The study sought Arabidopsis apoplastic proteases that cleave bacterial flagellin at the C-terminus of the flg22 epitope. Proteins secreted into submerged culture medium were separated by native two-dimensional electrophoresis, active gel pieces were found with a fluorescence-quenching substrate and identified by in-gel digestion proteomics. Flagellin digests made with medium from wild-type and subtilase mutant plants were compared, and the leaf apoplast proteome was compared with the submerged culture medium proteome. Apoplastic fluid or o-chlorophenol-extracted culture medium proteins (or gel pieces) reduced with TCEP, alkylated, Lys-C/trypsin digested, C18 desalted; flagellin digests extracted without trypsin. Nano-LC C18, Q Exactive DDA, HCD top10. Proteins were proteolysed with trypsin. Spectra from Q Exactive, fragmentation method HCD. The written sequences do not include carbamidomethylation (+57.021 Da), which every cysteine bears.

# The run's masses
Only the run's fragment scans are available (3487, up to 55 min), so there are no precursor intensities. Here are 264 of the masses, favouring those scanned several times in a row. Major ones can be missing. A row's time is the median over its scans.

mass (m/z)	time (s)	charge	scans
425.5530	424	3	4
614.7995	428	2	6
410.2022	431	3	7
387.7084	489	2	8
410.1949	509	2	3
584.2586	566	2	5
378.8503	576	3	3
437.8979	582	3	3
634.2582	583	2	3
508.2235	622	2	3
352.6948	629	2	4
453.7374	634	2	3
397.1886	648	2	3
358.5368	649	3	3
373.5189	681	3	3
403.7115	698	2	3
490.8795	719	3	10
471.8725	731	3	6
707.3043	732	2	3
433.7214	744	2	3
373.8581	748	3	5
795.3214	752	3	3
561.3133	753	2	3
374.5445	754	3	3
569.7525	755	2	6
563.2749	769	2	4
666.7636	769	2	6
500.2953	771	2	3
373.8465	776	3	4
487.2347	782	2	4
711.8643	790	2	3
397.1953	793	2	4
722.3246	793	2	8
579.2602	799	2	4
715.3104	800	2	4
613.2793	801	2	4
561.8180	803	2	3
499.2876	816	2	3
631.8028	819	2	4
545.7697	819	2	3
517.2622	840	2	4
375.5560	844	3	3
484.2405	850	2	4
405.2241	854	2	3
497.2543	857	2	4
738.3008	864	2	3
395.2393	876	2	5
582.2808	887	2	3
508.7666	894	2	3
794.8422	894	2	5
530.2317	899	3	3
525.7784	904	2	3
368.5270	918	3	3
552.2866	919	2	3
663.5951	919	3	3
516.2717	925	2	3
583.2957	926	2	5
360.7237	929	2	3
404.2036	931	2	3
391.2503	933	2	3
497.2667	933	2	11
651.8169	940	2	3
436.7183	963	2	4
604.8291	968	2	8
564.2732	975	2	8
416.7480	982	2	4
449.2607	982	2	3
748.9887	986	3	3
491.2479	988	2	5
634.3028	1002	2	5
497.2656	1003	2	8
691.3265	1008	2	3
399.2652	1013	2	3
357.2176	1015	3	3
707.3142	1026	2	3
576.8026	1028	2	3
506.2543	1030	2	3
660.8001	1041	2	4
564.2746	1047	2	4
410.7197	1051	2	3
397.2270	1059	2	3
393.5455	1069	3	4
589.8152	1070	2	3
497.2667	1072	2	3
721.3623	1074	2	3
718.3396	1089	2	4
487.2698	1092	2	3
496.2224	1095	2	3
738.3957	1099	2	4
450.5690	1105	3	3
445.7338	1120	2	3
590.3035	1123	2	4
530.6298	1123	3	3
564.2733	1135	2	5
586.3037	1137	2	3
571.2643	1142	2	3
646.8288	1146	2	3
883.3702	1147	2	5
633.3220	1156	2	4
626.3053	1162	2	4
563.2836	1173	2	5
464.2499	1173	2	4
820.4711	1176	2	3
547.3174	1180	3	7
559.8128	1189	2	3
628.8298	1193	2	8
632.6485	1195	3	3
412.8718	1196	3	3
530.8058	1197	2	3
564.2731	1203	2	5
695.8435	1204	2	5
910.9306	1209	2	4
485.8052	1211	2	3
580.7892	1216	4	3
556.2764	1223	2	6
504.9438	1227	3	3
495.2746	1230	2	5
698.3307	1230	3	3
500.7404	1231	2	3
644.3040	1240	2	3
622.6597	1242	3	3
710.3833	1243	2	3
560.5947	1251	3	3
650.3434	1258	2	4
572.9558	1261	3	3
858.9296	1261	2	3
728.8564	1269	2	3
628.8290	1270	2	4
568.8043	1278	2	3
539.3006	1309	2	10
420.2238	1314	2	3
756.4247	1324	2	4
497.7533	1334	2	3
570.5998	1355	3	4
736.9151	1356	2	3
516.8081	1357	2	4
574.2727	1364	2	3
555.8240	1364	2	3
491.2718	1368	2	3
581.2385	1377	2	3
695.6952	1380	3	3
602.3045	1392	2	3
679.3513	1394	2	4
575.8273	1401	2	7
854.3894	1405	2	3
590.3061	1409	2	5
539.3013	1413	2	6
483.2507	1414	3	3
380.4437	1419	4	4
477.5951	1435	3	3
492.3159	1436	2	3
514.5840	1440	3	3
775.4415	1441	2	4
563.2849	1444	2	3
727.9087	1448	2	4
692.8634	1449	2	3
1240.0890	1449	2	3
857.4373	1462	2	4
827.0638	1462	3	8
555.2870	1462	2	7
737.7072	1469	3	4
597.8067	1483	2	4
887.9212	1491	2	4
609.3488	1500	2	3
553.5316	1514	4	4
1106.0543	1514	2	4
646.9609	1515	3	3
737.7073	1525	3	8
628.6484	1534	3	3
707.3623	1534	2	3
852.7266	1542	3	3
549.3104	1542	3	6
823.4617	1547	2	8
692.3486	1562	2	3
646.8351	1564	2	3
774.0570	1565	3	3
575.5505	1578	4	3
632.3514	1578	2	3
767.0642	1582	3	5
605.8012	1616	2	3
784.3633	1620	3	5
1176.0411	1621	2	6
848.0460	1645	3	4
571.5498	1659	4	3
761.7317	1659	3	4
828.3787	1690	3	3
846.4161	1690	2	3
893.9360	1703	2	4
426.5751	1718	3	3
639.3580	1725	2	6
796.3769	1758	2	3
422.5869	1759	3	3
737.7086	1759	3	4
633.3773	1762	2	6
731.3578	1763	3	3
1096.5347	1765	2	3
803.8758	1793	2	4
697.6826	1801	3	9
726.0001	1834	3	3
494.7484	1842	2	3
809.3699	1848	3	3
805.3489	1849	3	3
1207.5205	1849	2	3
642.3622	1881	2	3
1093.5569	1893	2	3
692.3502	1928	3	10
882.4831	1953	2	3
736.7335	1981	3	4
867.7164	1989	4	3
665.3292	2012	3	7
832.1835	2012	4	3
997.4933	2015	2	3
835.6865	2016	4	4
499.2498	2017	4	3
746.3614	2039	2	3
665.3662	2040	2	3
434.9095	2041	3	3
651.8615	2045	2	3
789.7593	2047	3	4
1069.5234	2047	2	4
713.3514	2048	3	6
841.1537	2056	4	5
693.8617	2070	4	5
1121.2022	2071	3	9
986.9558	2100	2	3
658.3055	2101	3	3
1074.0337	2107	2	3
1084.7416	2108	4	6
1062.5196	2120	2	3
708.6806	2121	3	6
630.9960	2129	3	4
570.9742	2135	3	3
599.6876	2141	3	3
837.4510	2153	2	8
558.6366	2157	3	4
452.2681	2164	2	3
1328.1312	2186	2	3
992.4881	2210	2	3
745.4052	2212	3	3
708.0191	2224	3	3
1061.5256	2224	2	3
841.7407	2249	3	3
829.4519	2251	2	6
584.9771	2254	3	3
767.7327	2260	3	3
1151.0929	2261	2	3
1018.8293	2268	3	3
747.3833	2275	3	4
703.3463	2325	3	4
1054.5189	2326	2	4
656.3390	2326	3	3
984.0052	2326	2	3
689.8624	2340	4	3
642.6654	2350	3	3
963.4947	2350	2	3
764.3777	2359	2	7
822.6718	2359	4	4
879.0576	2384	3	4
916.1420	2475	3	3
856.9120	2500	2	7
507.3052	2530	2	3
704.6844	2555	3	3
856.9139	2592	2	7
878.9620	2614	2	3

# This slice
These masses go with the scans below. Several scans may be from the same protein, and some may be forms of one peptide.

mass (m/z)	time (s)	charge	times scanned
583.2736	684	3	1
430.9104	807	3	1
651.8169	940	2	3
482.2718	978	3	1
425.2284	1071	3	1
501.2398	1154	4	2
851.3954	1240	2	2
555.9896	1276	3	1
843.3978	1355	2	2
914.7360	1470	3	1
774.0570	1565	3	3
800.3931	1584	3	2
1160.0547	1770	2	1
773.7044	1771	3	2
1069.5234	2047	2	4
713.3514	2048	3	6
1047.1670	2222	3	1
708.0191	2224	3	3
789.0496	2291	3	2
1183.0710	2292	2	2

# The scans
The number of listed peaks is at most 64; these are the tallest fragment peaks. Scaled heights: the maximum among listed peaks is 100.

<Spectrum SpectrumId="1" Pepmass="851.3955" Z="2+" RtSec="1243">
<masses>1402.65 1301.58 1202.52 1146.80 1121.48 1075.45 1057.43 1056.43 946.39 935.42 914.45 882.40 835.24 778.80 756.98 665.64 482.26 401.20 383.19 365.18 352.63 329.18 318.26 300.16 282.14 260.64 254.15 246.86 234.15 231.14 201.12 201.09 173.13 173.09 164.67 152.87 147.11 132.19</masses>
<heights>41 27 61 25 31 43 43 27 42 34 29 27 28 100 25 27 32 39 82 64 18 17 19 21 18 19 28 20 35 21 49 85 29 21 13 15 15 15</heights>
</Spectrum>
Fragment ions:
m/z 147.11: y1 +K
m/z 234.15: y2 +S
m/z 946.39: y7
m/z 1202.52: y9 +QQ
m/z 1301.58: y10 +V
m/z 1402.65: y11 +T
m/z 201.09: b2 +EA
m/z 300.16: b3 +V
m/z 401.20: b4 +T
m/z 882.40: y7-CH4SO
m/z 1057.43: y8-NH3
m/z 282.14: b3-H2O
m/z 383.19: b4-H2O
m/z 482.26: b5-H2O
m/z 173.09: a2
m/z 173.13: VT-CO internal
m/z 201.12: VT internal
m/z 329.18: TVQ internal
Matches:
  EAVTVQQCYM(+15.99)ELSK (99%)

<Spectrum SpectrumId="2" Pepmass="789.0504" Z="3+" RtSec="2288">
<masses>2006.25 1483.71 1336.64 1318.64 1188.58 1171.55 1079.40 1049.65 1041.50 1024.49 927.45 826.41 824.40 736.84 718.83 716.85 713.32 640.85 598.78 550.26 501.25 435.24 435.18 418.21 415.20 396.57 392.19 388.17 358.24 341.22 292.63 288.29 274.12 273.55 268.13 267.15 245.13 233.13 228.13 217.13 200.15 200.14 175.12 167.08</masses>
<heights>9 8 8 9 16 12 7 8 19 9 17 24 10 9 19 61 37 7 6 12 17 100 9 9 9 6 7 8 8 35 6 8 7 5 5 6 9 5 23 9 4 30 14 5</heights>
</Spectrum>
Fragment ions:
m/z 175.12: y1 +R
m/z 435.24: y3 +PY
m/z 550.26: y4 +D
m/z 713.32: y5 +Y
m/z 826.41: y6 +L
m/z 927.45: y7 +T
m/z 1041.50: y8 +N
m/z 1188.58: y9 +F
m/z 228.13: b2 +NL
m/z 341.22: b3 +L
m/z 501.25: b4 +C
m/z 418.21: y3-NH3
m/z 1171.55: y9-NH3
m/z 200.14: a2
m/z 217.13: PF-CO internal
m/z 245.13: PF internal
m/z 274.12: LC internal
Matches:
  NLLCPSTPFFFNTLYDPYR (98%)

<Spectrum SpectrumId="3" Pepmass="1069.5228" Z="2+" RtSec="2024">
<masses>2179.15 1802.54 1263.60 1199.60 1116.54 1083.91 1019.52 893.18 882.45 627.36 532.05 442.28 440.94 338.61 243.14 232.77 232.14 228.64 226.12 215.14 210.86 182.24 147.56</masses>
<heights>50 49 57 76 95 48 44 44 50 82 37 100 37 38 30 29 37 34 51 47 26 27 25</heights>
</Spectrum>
Fragment ions:
m/z 232.14: y2 +GR
m/z 442.28: y4 +PI
m/z 627.36: y6 +GQ
m/z 1116.54: y11
m/z 1263.60: y12 +F
m/z 243.14: b2 +EL
m/z 215.14: a2
m/z 226.12: QP internal
Matches:
  ELIGPAMYFGLM(+15.99)GDGQPIGR (90%)

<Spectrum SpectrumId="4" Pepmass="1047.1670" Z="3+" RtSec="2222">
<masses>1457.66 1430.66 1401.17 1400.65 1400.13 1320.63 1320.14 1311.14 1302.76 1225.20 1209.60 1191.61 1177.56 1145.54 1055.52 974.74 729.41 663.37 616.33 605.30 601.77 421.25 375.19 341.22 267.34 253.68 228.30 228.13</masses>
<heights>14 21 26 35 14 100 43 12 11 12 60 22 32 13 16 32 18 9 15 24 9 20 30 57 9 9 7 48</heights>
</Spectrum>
Against scan 2, the neutral mass is about 774.35 Da heavier. The peaks in common include scan 2's b2 and b3. Shifted by that mass: that scan's y3 to 1209.60 (y10 here).
Fragment ions:
m/z 421.25: y3 +FVR
m/z 1209.60: y10
m/z 605.30: y10++
m/z 1055.52: y17++
m/z 1320.14: y22++
m/z 1400.13: y23++ +C
m/z 228.13: b2 +NL
m/z 341.22: b3 +L
m/z 1177.56: b10
m/z 1191.61: y10-H2O
m/z 1311.14: y22-H2O++
Matches:
  NLLCPSTPFFFNTLYDPYREGADFVR (90%)

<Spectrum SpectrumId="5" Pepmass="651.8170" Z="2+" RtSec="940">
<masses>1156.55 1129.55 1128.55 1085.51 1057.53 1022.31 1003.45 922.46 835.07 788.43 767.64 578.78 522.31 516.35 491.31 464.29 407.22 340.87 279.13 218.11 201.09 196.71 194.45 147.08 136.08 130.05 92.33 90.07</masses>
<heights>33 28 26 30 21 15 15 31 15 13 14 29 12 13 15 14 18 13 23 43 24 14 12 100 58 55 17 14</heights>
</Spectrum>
Fragment ions:
m/z 147.08: y1 +Q
m/z 218.11: y2 +A
m/z 464.29: b4
m/z 922.46: b9
m/z 1085.51: b10 +Y
m/z 1156.55: b11 +A
m/z 578.78: b11++
m/z 130.05: y1-NH3
m/z 201.09: y2-NH3
m/z 1057.53: a10
m/z 136.08: imm. Y
Matches:
  RPPLGPGSCYAQ (90%)

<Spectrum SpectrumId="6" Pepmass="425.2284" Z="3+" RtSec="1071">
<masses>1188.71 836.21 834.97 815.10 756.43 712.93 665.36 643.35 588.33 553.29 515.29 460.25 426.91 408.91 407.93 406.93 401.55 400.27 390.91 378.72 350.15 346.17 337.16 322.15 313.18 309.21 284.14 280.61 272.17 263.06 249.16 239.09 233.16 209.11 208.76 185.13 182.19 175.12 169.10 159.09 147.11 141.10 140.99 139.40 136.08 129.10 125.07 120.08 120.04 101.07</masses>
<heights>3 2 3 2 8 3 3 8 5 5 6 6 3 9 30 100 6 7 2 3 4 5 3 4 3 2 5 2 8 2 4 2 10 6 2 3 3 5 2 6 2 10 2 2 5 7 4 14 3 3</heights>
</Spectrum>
Fragment ions:
m/z 175.12: y1 +R
m/z 272.17: y2 +P
m/z 400.27: y3 +K
m/z 515.29: y4 +D
m/z 643.35: y5 +Q
m/z 756.43: y6 +I
m/z 378.72: y6++
m/z 460.25: y7++ +Y
m/z 553.29: y8++ +W
m/z 401.55: y9+++ +P
m/z 169.10: b2 +AP
m/z 313.18: y5-H2O++
m/z 337.16: b3-H2O
m/z 141.10: a2
m/z 101.07: imm. Q
m/z 136.08: imm. Y
m/z 159.09: imm. W
Matches:
  APWYIQDKPR (99%)

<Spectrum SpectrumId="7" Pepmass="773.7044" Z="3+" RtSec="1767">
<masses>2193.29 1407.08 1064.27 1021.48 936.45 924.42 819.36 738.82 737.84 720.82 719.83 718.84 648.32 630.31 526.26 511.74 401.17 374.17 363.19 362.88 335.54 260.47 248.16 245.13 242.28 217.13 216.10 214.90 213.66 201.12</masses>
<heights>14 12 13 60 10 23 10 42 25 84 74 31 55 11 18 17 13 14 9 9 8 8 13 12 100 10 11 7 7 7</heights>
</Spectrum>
Fragment ions:
m/z 248.16: y2 +TK
m/z 648.32: y6
m/z 1021.48: y9 +PFE
m/z 216.10: b2 +TN
m/z 630.31: y6-H2O
m/z 526.26: b5-H2O
m/z 819.36: b7-NH3
m/z 374.17: PFE internal
m/z 401.17: PSTD internal
Matches:
  TNLNTYEVSIYPFEPSTDTK (90%)

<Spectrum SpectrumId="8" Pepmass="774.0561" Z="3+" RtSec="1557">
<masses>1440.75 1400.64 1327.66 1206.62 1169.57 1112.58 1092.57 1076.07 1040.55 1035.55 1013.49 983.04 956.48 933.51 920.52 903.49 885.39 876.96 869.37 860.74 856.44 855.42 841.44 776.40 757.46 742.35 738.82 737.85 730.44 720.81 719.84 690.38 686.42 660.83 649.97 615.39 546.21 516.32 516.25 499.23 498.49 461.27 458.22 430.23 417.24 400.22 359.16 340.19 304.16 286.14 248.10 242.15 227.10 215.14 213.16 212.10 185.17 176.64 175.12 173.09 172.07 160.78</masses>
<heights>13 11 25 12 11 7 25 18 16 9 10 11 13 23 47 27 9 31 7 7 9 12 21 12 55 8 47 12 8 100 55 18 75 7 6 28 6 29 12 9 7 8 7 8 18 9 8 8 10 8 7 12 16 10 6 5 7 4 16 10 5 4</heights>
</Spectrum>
Fragment ions:
m/z 175.12: y1 +R
m/z 304.16: y2 +E
m/z 417.24: y3 +I
m/z 516.32: y4 +V
m/z 615.39: y5 +V
m/z 686.42: y6 +A
m/z 757.46: y7 +A
m/z 920.52: y8 +Y
m/z 1035.55: y9 +D
m/z 1092.57: y10 +G
m/z 1206.62: y11 +N
m/z 516.25: b4
m/z 742.35: b6 +PE
m/z 855.42: b7 +L
m/z 956.48: b8 +T
m/z 1013.49: b9 +G
m/z 1400.64: b13
m/z 400.22: y3-NH3
m/z 903.49: y8-NH3
m/z 499.23: b4-NH3
m/z 172.07: NG internal
m/z 185.17: VI-CO internal
m/z 213.16: VI internal
m/z 215.14: LT internal
m/z 227.10: PE internal
m/z 242.15: AAV internal
m/z 340.19: PEL internal
Matches:
  KNSWPELTGTNGDYAAVVIER (99%)

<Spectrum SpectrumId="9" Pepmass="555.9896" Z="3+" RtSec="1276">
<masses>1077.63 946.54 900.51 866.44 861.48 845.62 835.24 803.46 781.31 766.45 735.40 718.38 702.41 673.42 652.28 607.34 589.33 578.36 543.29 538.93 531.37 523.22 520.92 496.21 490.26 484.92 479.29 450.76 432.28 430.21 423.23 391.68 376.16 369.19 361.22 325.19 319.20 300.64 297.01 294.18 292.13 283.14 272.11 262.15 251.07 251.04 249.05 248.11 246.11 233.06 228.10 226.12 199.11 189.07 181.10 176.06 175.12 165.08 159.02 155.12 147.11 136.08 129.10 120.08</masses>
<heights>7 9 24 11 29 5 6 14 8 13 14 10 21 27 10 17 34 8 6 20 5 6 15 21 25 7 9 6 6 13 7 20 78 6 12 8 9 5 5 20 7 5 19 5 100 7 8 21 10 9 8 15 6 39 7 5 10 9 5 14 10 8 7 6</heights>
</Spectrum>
Fragment ions: no assignments
Matches: unidentified

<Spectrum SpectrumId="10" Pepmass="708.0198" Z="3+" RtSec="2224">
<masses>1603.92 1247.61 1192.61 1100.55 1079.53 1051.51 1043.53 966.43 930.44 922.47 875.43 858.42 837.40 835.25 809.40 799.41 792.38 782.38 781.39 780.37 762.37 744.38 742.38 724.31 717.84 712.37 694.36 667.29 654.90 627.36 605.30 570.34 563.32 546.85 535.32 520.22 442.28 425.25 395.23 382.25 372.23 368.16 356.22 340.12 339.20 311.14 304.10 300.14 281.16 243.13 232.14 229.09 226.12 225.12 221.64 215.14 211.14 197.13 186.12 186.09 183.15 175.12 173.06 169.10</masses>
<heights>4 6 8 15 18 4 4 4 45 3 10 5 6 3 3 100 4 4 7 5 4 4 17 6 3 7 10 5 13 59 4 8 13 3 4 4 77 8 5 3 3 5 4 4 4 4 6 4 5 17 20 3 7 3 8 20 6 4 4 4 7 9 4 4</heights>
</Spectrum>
Compared with scan 3, this peptide measures about 15.99 Da lighter. Recurring here: scan 3's b2, y2, y4 and y6. Moved by the same mass: that scan's y11 to 1100.55, y12 to 1247.61.
Fragment ions:
m/z 175.12: y1 +R
m/z 232.14: y2 +G
m/z 442.28: y4 +PI
m/z 221.64: y4++
m/z 570.34: y5 +Q
m/z 627.36: y6 +G
m/z 742.38: y7 +D
m/z 799.41: y8 +G
m/z 930.44: y9 +M
m/z 1043.53: y10 +L
m/z 1100.55: y11 +G
m/z 1247.61: y12 +F
m/z 243.13: b2 +EL
m/z 356.22: b3 +I
m/z 712.37: b7
m/z 875.43: b8 +Y
m/z 1079.53: b10 +FG
m/z 1192.61: b11 +L
m/z 425.25: y4-NH3
m/z 781.39: y8-H2O
m/z 782.38: y8-NH3
m/z 762.37: y14-H2O++
m/z 225.12: b2-H2O
m/z 395.23: b4-H2O
m/z 563.32: b6-H2O
m/z 694.36: b7-H2O
m/z 215.14: a2
m/z 169.10: PA internal
m/z 173.06: GD internal
m/z 183.15: PI-CO internal
m/z 186.09: GQ internal
m/z 211.14: PI internal
m/z 226.12: QP internal
m/z 300.14: PAM internal
m/z 304.10: MGD internal
m/z 311.14: YF internal
m/z 339.20: QPI internal
m/z 368.16: YFG internal
m/z 667.29: PAMYFG internal
Matches:
  ELIGPAMYFGLMGDGQPIGR (99%)

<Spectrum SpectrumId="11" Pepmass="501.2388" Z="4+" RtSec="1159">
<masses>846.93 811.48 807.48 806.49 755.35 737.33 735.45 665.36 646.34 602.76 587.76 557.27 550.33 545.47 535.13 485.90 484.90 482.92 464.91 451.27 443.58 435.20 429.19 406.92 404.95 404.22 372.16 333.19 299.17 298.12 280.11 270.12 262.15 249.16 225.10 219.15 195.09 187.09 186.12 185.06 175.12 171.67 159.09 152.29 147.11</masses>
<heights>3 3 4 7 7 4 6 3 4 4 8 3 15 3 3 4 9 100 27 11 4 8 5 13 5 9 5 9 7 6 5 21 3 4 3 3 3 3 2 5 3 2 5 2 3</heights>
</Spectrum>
Fragment ions: no assignments
Matches: none found

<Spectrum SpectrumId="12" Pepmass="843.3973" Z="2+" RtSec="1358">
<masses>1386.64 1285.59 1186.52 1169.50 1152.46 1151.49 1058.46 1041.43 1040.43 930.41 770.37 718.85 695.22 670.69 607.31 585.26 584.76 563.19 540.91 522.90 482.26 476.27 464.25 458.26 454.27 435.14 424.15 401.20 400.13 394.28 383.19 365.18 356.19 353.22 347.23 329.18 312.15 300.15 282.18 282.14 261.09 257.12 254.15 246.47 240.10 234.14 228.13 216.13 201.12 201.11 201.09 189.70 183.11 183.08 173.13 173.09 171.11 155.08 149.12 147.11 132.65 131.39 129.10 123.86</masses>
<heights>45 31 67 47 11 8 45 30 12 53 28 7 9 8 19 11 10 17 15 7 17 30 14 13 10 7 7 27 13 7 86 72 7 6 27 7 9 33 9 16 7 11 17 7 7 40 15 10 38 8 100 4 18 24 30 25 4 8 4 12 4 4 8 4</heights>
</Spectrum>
Relative to scan 1, this peptide measures about 16.00 Da lighter. The peaks in common include that scan's b2, b3, b4, y1 and y2. Shifted by that mass: scan 1's y7 to 930.41, y9 to 1186.52, y10 to 1285.59, y11 to 1386.64.
Fragment ions:
m/z 147.11: y1 +K
m/z 234.14: y2 +S
m/z 347.23: y3 +L
m/z 476.27: y4 +E
m/z 607.31: y5 +M
m/z 770.37: y6 +Y
m/z 930.41: y7 +C
m/z 1058.46: y8 +Q
m/z 1186.52: y9 +Q
m/z 1285.59: y10 +V
m/z 1386.64: y11 +T
m/z 201.09: b2 +EA
m/z 300.15: b3 +V
m/z 401.20: b4 +T
m/z 129.10: y1-H2O
m/z 216.13: y2-H2O
m/z 458.26: y4-H2O
m/z 1041.43: y8-NH3
m/z 1169.50: y9-NH3
m/z 584.76: y9-H2O++
m/z 183.08: b2-H2O
m/z 282.14: b3-H2O
m/z 383.19: b4-H2O
m/z 482.26: b5-H2O
m/z 173.09: a2
m/z 171.11: AV internal
m/z 173.13: VT-CO internal
m/z 183.11: VT-H2O internal
m/z 201.12: VT internal
m/z 228.13: VQ internal
m/z 257.12: QQ internal
m/z 261.09: ME internal
m/z 329.18: TVQ internal
m/z 424.15: YME internal
m/z 585.26: y9-H2O++ 13C
Matches:
  EAVTVQQCYMELSK (99%)

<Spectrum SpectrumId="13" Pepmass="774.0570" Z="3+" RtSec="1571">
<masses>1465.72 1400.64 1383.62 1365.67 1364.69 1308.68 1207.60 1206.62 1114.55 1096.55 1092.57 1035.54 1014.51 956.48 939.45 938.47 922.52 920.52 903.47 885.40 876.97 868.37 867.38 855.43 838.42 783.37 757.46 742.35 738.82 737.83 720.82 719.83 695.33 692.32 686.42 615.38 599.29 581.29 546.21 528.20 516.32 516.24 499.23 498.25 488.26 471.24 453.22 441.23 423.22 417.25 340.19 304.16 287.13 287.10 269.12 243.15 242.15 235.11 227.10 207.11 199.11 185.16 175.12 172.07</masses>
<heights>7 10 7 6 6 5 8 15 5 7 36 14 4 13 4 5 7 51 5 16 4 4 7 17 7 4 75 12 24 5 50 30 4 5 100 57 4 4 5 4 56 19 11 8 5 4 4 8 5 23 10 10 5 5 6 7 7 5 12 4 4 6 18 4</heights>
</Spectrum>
Same precursor as scan 8 and at about the same time. The peaks in common include scan 8's y3, y4, y5, y6, y7, y8, y9 and y10.
Fragment ions:
m/z 175.12: y1 +R
m/z 304.16: y2 +E
m/z 417.25: y3 +I
m/z 516.32: y4 +V
m/z 615.38: y5 +V
m/z 686.42: y6 +A
m/z 757.46: y7 +A
m/z 920.52: y8 +Y
m/z 1035.54: y9 +D
m/z 1092.57: y10 +G
m/z 1364.69: y13 +GTN
m/z 1465.72: y14 +T
m/z 243.15: b2 +KN
m/z 742.35: b6
m/z 855.43: b7 +L
m/z 956.48: b8 +T
m/z 1114.55: b10 +GT
m/z 1400.64: b13 +NGD
m/z 287.13: y2-NH3
m/z 498.25: b4-H2O
m/z 499.23: b4-NH3
m/z 938.47: b8-H2O
m/z 939.45: b8-NH3
m/z 1383.62: b13-NH3
m/z 172.07: NG internal
m/z 199.11: PE-CO internal
m/z 207.11: YA-CO internal
m/z 227.10: PE internal
m/z 235.11: YA internal
m/z 242.15: AAV internal
m/z 287.10: NGD internal
m/z 340.19: PEL internal
m/z 441.23: PELT internal
Matches:
  KNSWPELTGTNGDYAAVVIER (99%)

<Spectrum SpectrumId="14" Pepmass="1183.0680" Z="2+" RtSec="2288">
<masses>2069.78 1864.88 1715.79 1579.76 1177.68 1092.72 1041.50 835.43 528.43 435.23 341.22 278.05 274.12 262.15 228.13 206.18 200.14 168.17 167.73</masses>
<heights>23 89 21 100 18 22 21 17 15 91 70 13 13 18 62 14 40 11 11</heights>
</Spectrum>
Same neutral mass as scan 2, at another charge and at about the same time. Shared peaks include scan 2's b2, b3, y3 and y8.
Fragment ions:
m/z 435.23: y3 +PYR
m/z 1041.50: y8
m/z 1579.76: y12
m/z 1864.88: y15 +PST
m/z 228.13: b2 +NL
m/z 341.22: b3 +L
m/z 200.14: a2
m/z 274.12: LC internal
Matches:
  NLLCPSTPFFFNTLYDPYR (90%)

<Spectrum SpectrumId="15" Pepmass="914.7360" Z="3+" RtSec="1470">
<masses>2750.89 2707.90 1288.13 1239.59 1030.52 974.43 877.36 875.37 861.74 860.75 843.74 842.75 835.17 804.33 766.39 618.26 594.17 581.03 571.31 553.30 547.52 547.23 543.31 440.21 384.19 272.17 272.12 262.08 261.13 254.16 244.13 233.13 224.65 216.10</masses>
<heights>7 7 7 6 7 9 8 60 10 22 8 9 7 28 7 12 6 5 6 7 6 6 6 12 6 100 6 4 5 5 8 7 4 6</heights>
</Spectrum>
Fragment ions:
m/z 272.17: y2 +PR
m/z 547.23: y4 +CD
m/z 618.26: y5 +A
m/z 804.33: y7 +GE
m/z 875.37: y8 +A
m/z 974.43: y9 +V
m/z 244.13: b3 +SVG
m/z 571.31: b6 +VDI
m/z 254.16: y2-H2O
m/z 440.21: b5-H2O
m/z 553.30: b6-H2O
m/z 543.31: a6
m/z 216.10: TN internal
m/z 262.08: NM(+15.99) internal
m/z 272.12: GVD internal
Matches:
  SVGVDIVNNM(+15.99)NSFCTNVAGEACDPR (90%)

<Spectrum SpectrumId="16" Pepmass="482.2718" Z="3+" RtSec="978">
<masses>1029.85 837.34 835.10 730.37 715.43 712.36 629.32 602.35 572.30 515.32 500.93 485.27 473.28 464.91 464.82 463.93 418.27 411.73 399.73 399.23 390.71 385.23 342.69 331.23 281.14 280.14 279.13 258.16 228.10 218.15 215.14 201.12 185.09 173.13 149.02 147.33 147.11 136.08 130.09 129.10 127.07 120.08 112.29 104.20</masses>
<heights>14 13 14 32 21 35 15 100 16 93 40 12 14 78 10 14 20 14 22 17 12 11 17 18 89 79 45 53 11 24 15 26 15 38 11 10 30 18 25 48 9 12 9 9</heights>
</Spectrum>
Fragment ions:
m/z 147.11: y1 +K
m/z 218.15: y2 +A
m/z 331.23: y3 +L
m/z 418.27: y4 +S
m/z 515.32: y5 +P
m/z 258.16: y5++
m/z 602.35: y6 +S
m/z 715.43: y7 +I
m/z 485.27: b4
m/z 572.30: b5 +S
m/z 629.32: b6 +G
m/z 730.37: b7 +T
m/z 129.10: y1-H2O
m/z 130.09: y1-NH3
m/z 201.12: y2-NH3
m/z 120.08: b2-H2O++
m/z 712.36: b7-H2O
m/z 185.09: SP internal
m/z 215.14: TI internal
Matches:
  KQDLSGTISPSLAK (99%)

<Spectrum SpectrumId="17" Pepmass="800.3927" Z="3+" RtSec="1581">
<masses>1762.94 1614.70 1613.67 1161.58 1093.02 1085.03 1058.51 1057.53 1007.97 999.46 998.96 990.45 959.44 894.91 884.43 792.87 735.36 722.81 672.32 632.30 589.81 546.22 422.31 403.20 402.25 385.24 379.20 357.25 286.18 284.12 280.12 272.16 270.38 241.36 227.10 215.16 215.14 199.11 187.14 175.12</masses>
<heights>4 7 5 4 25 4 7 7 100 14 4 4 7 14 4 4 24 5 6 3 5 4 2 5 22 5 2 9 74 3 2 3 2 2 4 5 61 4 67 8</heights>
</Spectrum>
Fragment ions:
m/z 175.12: y1 +R
m/z 402.25: y3 +IN
m/z 735.36: y11++
m/z 792.87: y12++ +D
m/z 894.91: y14++ +GF
m/z 959.44: y15++ +E
m/z 1007.97: y16++ +P
m/z 1093.02: y18++ +AV
m/z 215.14: b2 +TI
m/z 286.18: b3 +A
m/z 385.24: b4 +V
m/z 999.46: b17++
m/z 884.43: y7-NH3
m/z 998.96: y16-H2O++
m/z 187.14: a2
m/z 357.25: a4
m/z 199.11: PE-CO internal
m/z 227.10: PE internal
m/z 284.12: PEG internal
m/z 546.22: PEGFD internal
Matches:
  TIAVPEGFDYELYNRNDINR (90%)

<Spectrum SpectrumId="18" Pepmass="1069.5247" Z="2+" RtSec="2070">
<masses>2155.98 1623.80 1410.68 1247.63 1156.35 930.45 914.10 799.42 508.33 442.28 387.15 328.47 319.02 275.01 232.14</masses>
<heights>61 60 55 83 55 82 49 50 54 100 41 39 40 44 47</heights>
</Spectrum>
Relative to scan 10, the neutral mass is about 16.00 Da heavier. The peaks in common include scan 10's y2, y4, y9 and y12.
Fragment ions:
m/z 232.14: y2 +GR
m/z 442.28: y4 +PI
m/z 930.45: y9
m/z 1247.63: y12 +FGL
m/z 1410.68: y13 +Y
Matches:
  ELIGPAM(+15.99)YFGLMGDGQPIGR (90%)

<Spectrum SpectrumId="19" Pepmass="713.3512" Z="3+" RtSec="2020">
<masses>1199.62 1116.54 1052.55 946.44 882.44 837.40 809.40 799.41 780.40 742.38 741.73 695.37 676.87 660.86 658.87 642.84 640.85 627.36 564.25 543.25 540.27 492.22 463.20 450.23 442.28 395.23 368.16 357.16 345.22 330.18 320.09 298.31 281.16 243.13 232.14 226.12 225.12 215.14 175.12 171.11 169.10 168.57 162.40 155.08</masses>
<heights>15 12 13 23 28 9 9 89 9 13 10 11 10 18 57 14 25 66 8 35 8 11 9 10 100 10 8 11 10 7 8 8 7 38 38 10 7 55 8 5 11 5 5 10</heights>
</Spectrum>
The same neutral mass as scan 3, at another charge and at about the same time. Shared peaks include scan 3's b2, y2, y4, y6 and y11.
Fragment ions:
m/z 175.12: y1 +R
m/z 232.14: y2 +G
m/z 345.22: y3 +I
m/z 442.28: y4 +P
m/z 627.36: y6 +GQ
m/z 742.38: y7 +D
m/z 799.41: y8 +G
m/z 946.44: y9 +M(+15.99)
m/z 1116.54: y11 +GL
m/z 243.13: b2 +EL
m/z 882.44: y9-CH4SO
m/z 1052.55: y11-CH4SO
m/z 1199.62: y12-CH4SO
m/z 225.12: b2-H2O
m/z 395.23: b4-H2O
m/z 215.14: a2
m/z 155.08: GP internal
m/z 169.10: PA internal
m/z 171.11: IG internal
m/z 226.12: QP internal
m/z 357.16: GPAM internal
m/z 368.16: YFG internal
m/z 463.20: PAMY internal
Matches:
  ELIGPAMYFGLM(+15.99)GDGQPIGR (99%)

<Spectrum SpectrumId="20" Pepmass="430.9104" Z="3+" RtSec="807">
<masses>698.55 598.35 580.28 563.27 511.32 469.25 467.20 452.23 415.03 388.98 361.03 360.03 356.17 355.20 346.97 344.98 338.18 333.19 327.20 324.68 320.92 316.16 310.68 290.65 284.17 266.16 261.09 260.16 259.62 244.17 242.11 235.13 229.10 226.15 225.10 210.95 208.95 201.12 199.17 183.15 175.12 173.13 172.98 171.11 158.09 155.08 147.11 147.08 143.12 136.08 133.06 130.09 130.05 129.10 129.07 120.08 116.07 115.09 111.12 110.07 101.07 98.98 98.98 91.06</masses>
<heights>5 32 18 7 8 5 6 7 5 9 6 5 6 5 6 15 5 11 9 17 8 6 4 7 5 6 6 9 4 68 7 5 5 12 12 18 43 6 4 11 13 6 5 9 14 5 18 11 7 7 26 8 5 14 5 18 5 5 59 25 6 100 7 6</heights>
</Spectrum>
Fragment ions:
m/z 147.11: y1 +K
m/z 244.17: y2 +P
m/z 511.32: y5 +GPI
m/z 598.35: y6 +S
m/z 201.12: b2 +LS
m/z 338.18: b3 +H
m/z 452.23: b4 +N
m/z 580.28: b5 +Q
m/z 290.65: b5++
m/z 129.10: y1-H2O
m/z 130.09: y1-NH3
m/z 226.15: y2-H2O
m/z 173.13: a2
m/z 242.11: SGP internal
m/z 355.20: LSGP internal
m/z 467.20: SHNQ internal
m/z 101.07: imm. Q
m/z 110.07: imm. H
Matches:
  LSHNQLSGPIPK (99%)

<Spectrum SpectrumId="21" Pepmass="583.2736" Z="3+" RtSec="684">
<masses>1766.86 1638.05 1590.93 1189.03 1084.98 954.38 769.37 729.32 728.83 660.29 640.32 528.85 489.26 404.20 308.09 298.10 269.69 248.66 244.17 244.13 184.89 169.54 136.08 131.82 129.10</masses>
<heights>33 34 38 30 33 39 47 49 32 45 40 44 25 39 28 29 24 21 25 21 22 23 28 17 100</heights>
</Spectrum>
Fragment ions:
m/z 244.17: y2 +PK
m/z 404.20: y3 +C
m/z 640.32: y5 +HV
m/z 769.37: y6 +E
m/z 660.29: y10++
m/z 728.83: y11++ +H
m/z 129.10: y1-H2O
m/z 136.08: imm. Y
Matches:
  YKHCYNLEHVCPK (99%)

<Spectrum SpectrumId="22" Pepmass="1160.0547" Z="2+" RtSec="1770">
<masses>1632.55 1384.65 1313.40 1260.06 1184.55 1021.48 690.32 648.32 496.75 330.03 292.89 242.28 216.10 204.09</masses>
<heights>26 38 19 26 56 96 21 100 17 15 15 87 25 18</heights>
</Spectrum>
The same neutral mass as scan 7, in a different charge state and at about the same time. The peaks in common include scan 7's b2, y6 and y9.
Fragment ions:
m/z 648.32: y6
m/z 1021.48: y9 +PFE
m/z 1184.55: y10 +Y
m/z 1384.65: y12 +SI
m/z 216.10: b2 +TN
m/z 690.32: b6-NH3
Matches:
  TNLNTYEVSIYPFEPSTDTK (90%)

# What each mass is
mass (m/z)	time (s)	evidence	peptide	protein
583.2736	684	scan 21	YKHCYNLEHVCPK	Uncharacterized protein (Q9LT74)
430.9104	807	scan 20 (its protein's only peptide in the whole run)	LSHNQLSGPIPK	PGIP1 (rests on one peptide)
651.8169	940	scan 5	RPPLGPGSCYAQ	HEXO1
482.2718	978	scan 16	KQDLSGTISPSLAK	TMK3
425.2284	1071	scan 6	APWYIQDKPR	HEXO1
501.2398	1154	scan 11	no label	-
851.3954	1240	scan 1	EAVTVQQCYM(+15.99)ELSK	RGP1
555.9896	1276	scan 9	no label	-
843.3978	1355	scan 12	EAVTVQQCYMELSK	RGP1
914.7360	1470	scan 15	SVGVDIVNNM(+15.99)NSFCTNVAGEACDPR	TMK3
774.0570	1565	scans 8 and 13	KNSWPELTGTNGDYAAVVIER	Protease inhibitor (Q9ZV18)
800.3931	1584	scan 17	TIAVPEGFDYELYNRNDINR	RGP1
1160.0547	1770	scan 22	TNLNTYEVSIYPFEPSTDTK	JAL34
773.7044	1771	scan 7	TNLNTYEVSIYPFEPSTDTK	JAL34
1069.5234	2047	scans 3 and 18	ELIGPAMYFGLM(+15.99)GDGQPIGR	RGP1 (or a close relative)
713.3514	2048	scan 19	ELIGPAMYFGLM(+15.99)GDGQPIGR	RGP1 (or a close relative)
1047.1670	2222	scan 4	NLLCPSTPFFFNTLYDPYREGADFVR	RGP1
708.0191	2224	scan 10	ELIGPAMYFGLMGDGQPIGR	RGP1 (or a close relative)
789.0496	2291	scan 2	NLLCPSTPFFFNTLYDPYR	RGP1
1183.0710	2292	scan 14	NLLCPSTPFFFNTLYDPYR	RGP1

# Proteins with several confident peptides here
- Scans 1, 2, 3, 4, 10, 12, 14, 17, 18 and 19: 5 peptides of UDP-arabinopyranose mutase 1 (RGP1, Q9SRT9, Arabidopsis thaliana). These scans cover residues 58-77, 133-158, 224-243 and 308-321 of its 357 residues. 1 of the peptides could also come from a close relative.
- Scans 5 and 6: 2 peptides of Beta-hexosaminidase 1 (HEXO1, A7WM73, Arabidopsis thaliana). These scans cover residues 175-184 and 530-541 of its 541 residues.
- Scans 15 and 16: 2 peptides of Receptor-like kinase TMK3 (TMK3, Q9SIT1, Arabidopsis thaliana). These scans cover residues 302-326 and 373-386 of its 943 residues.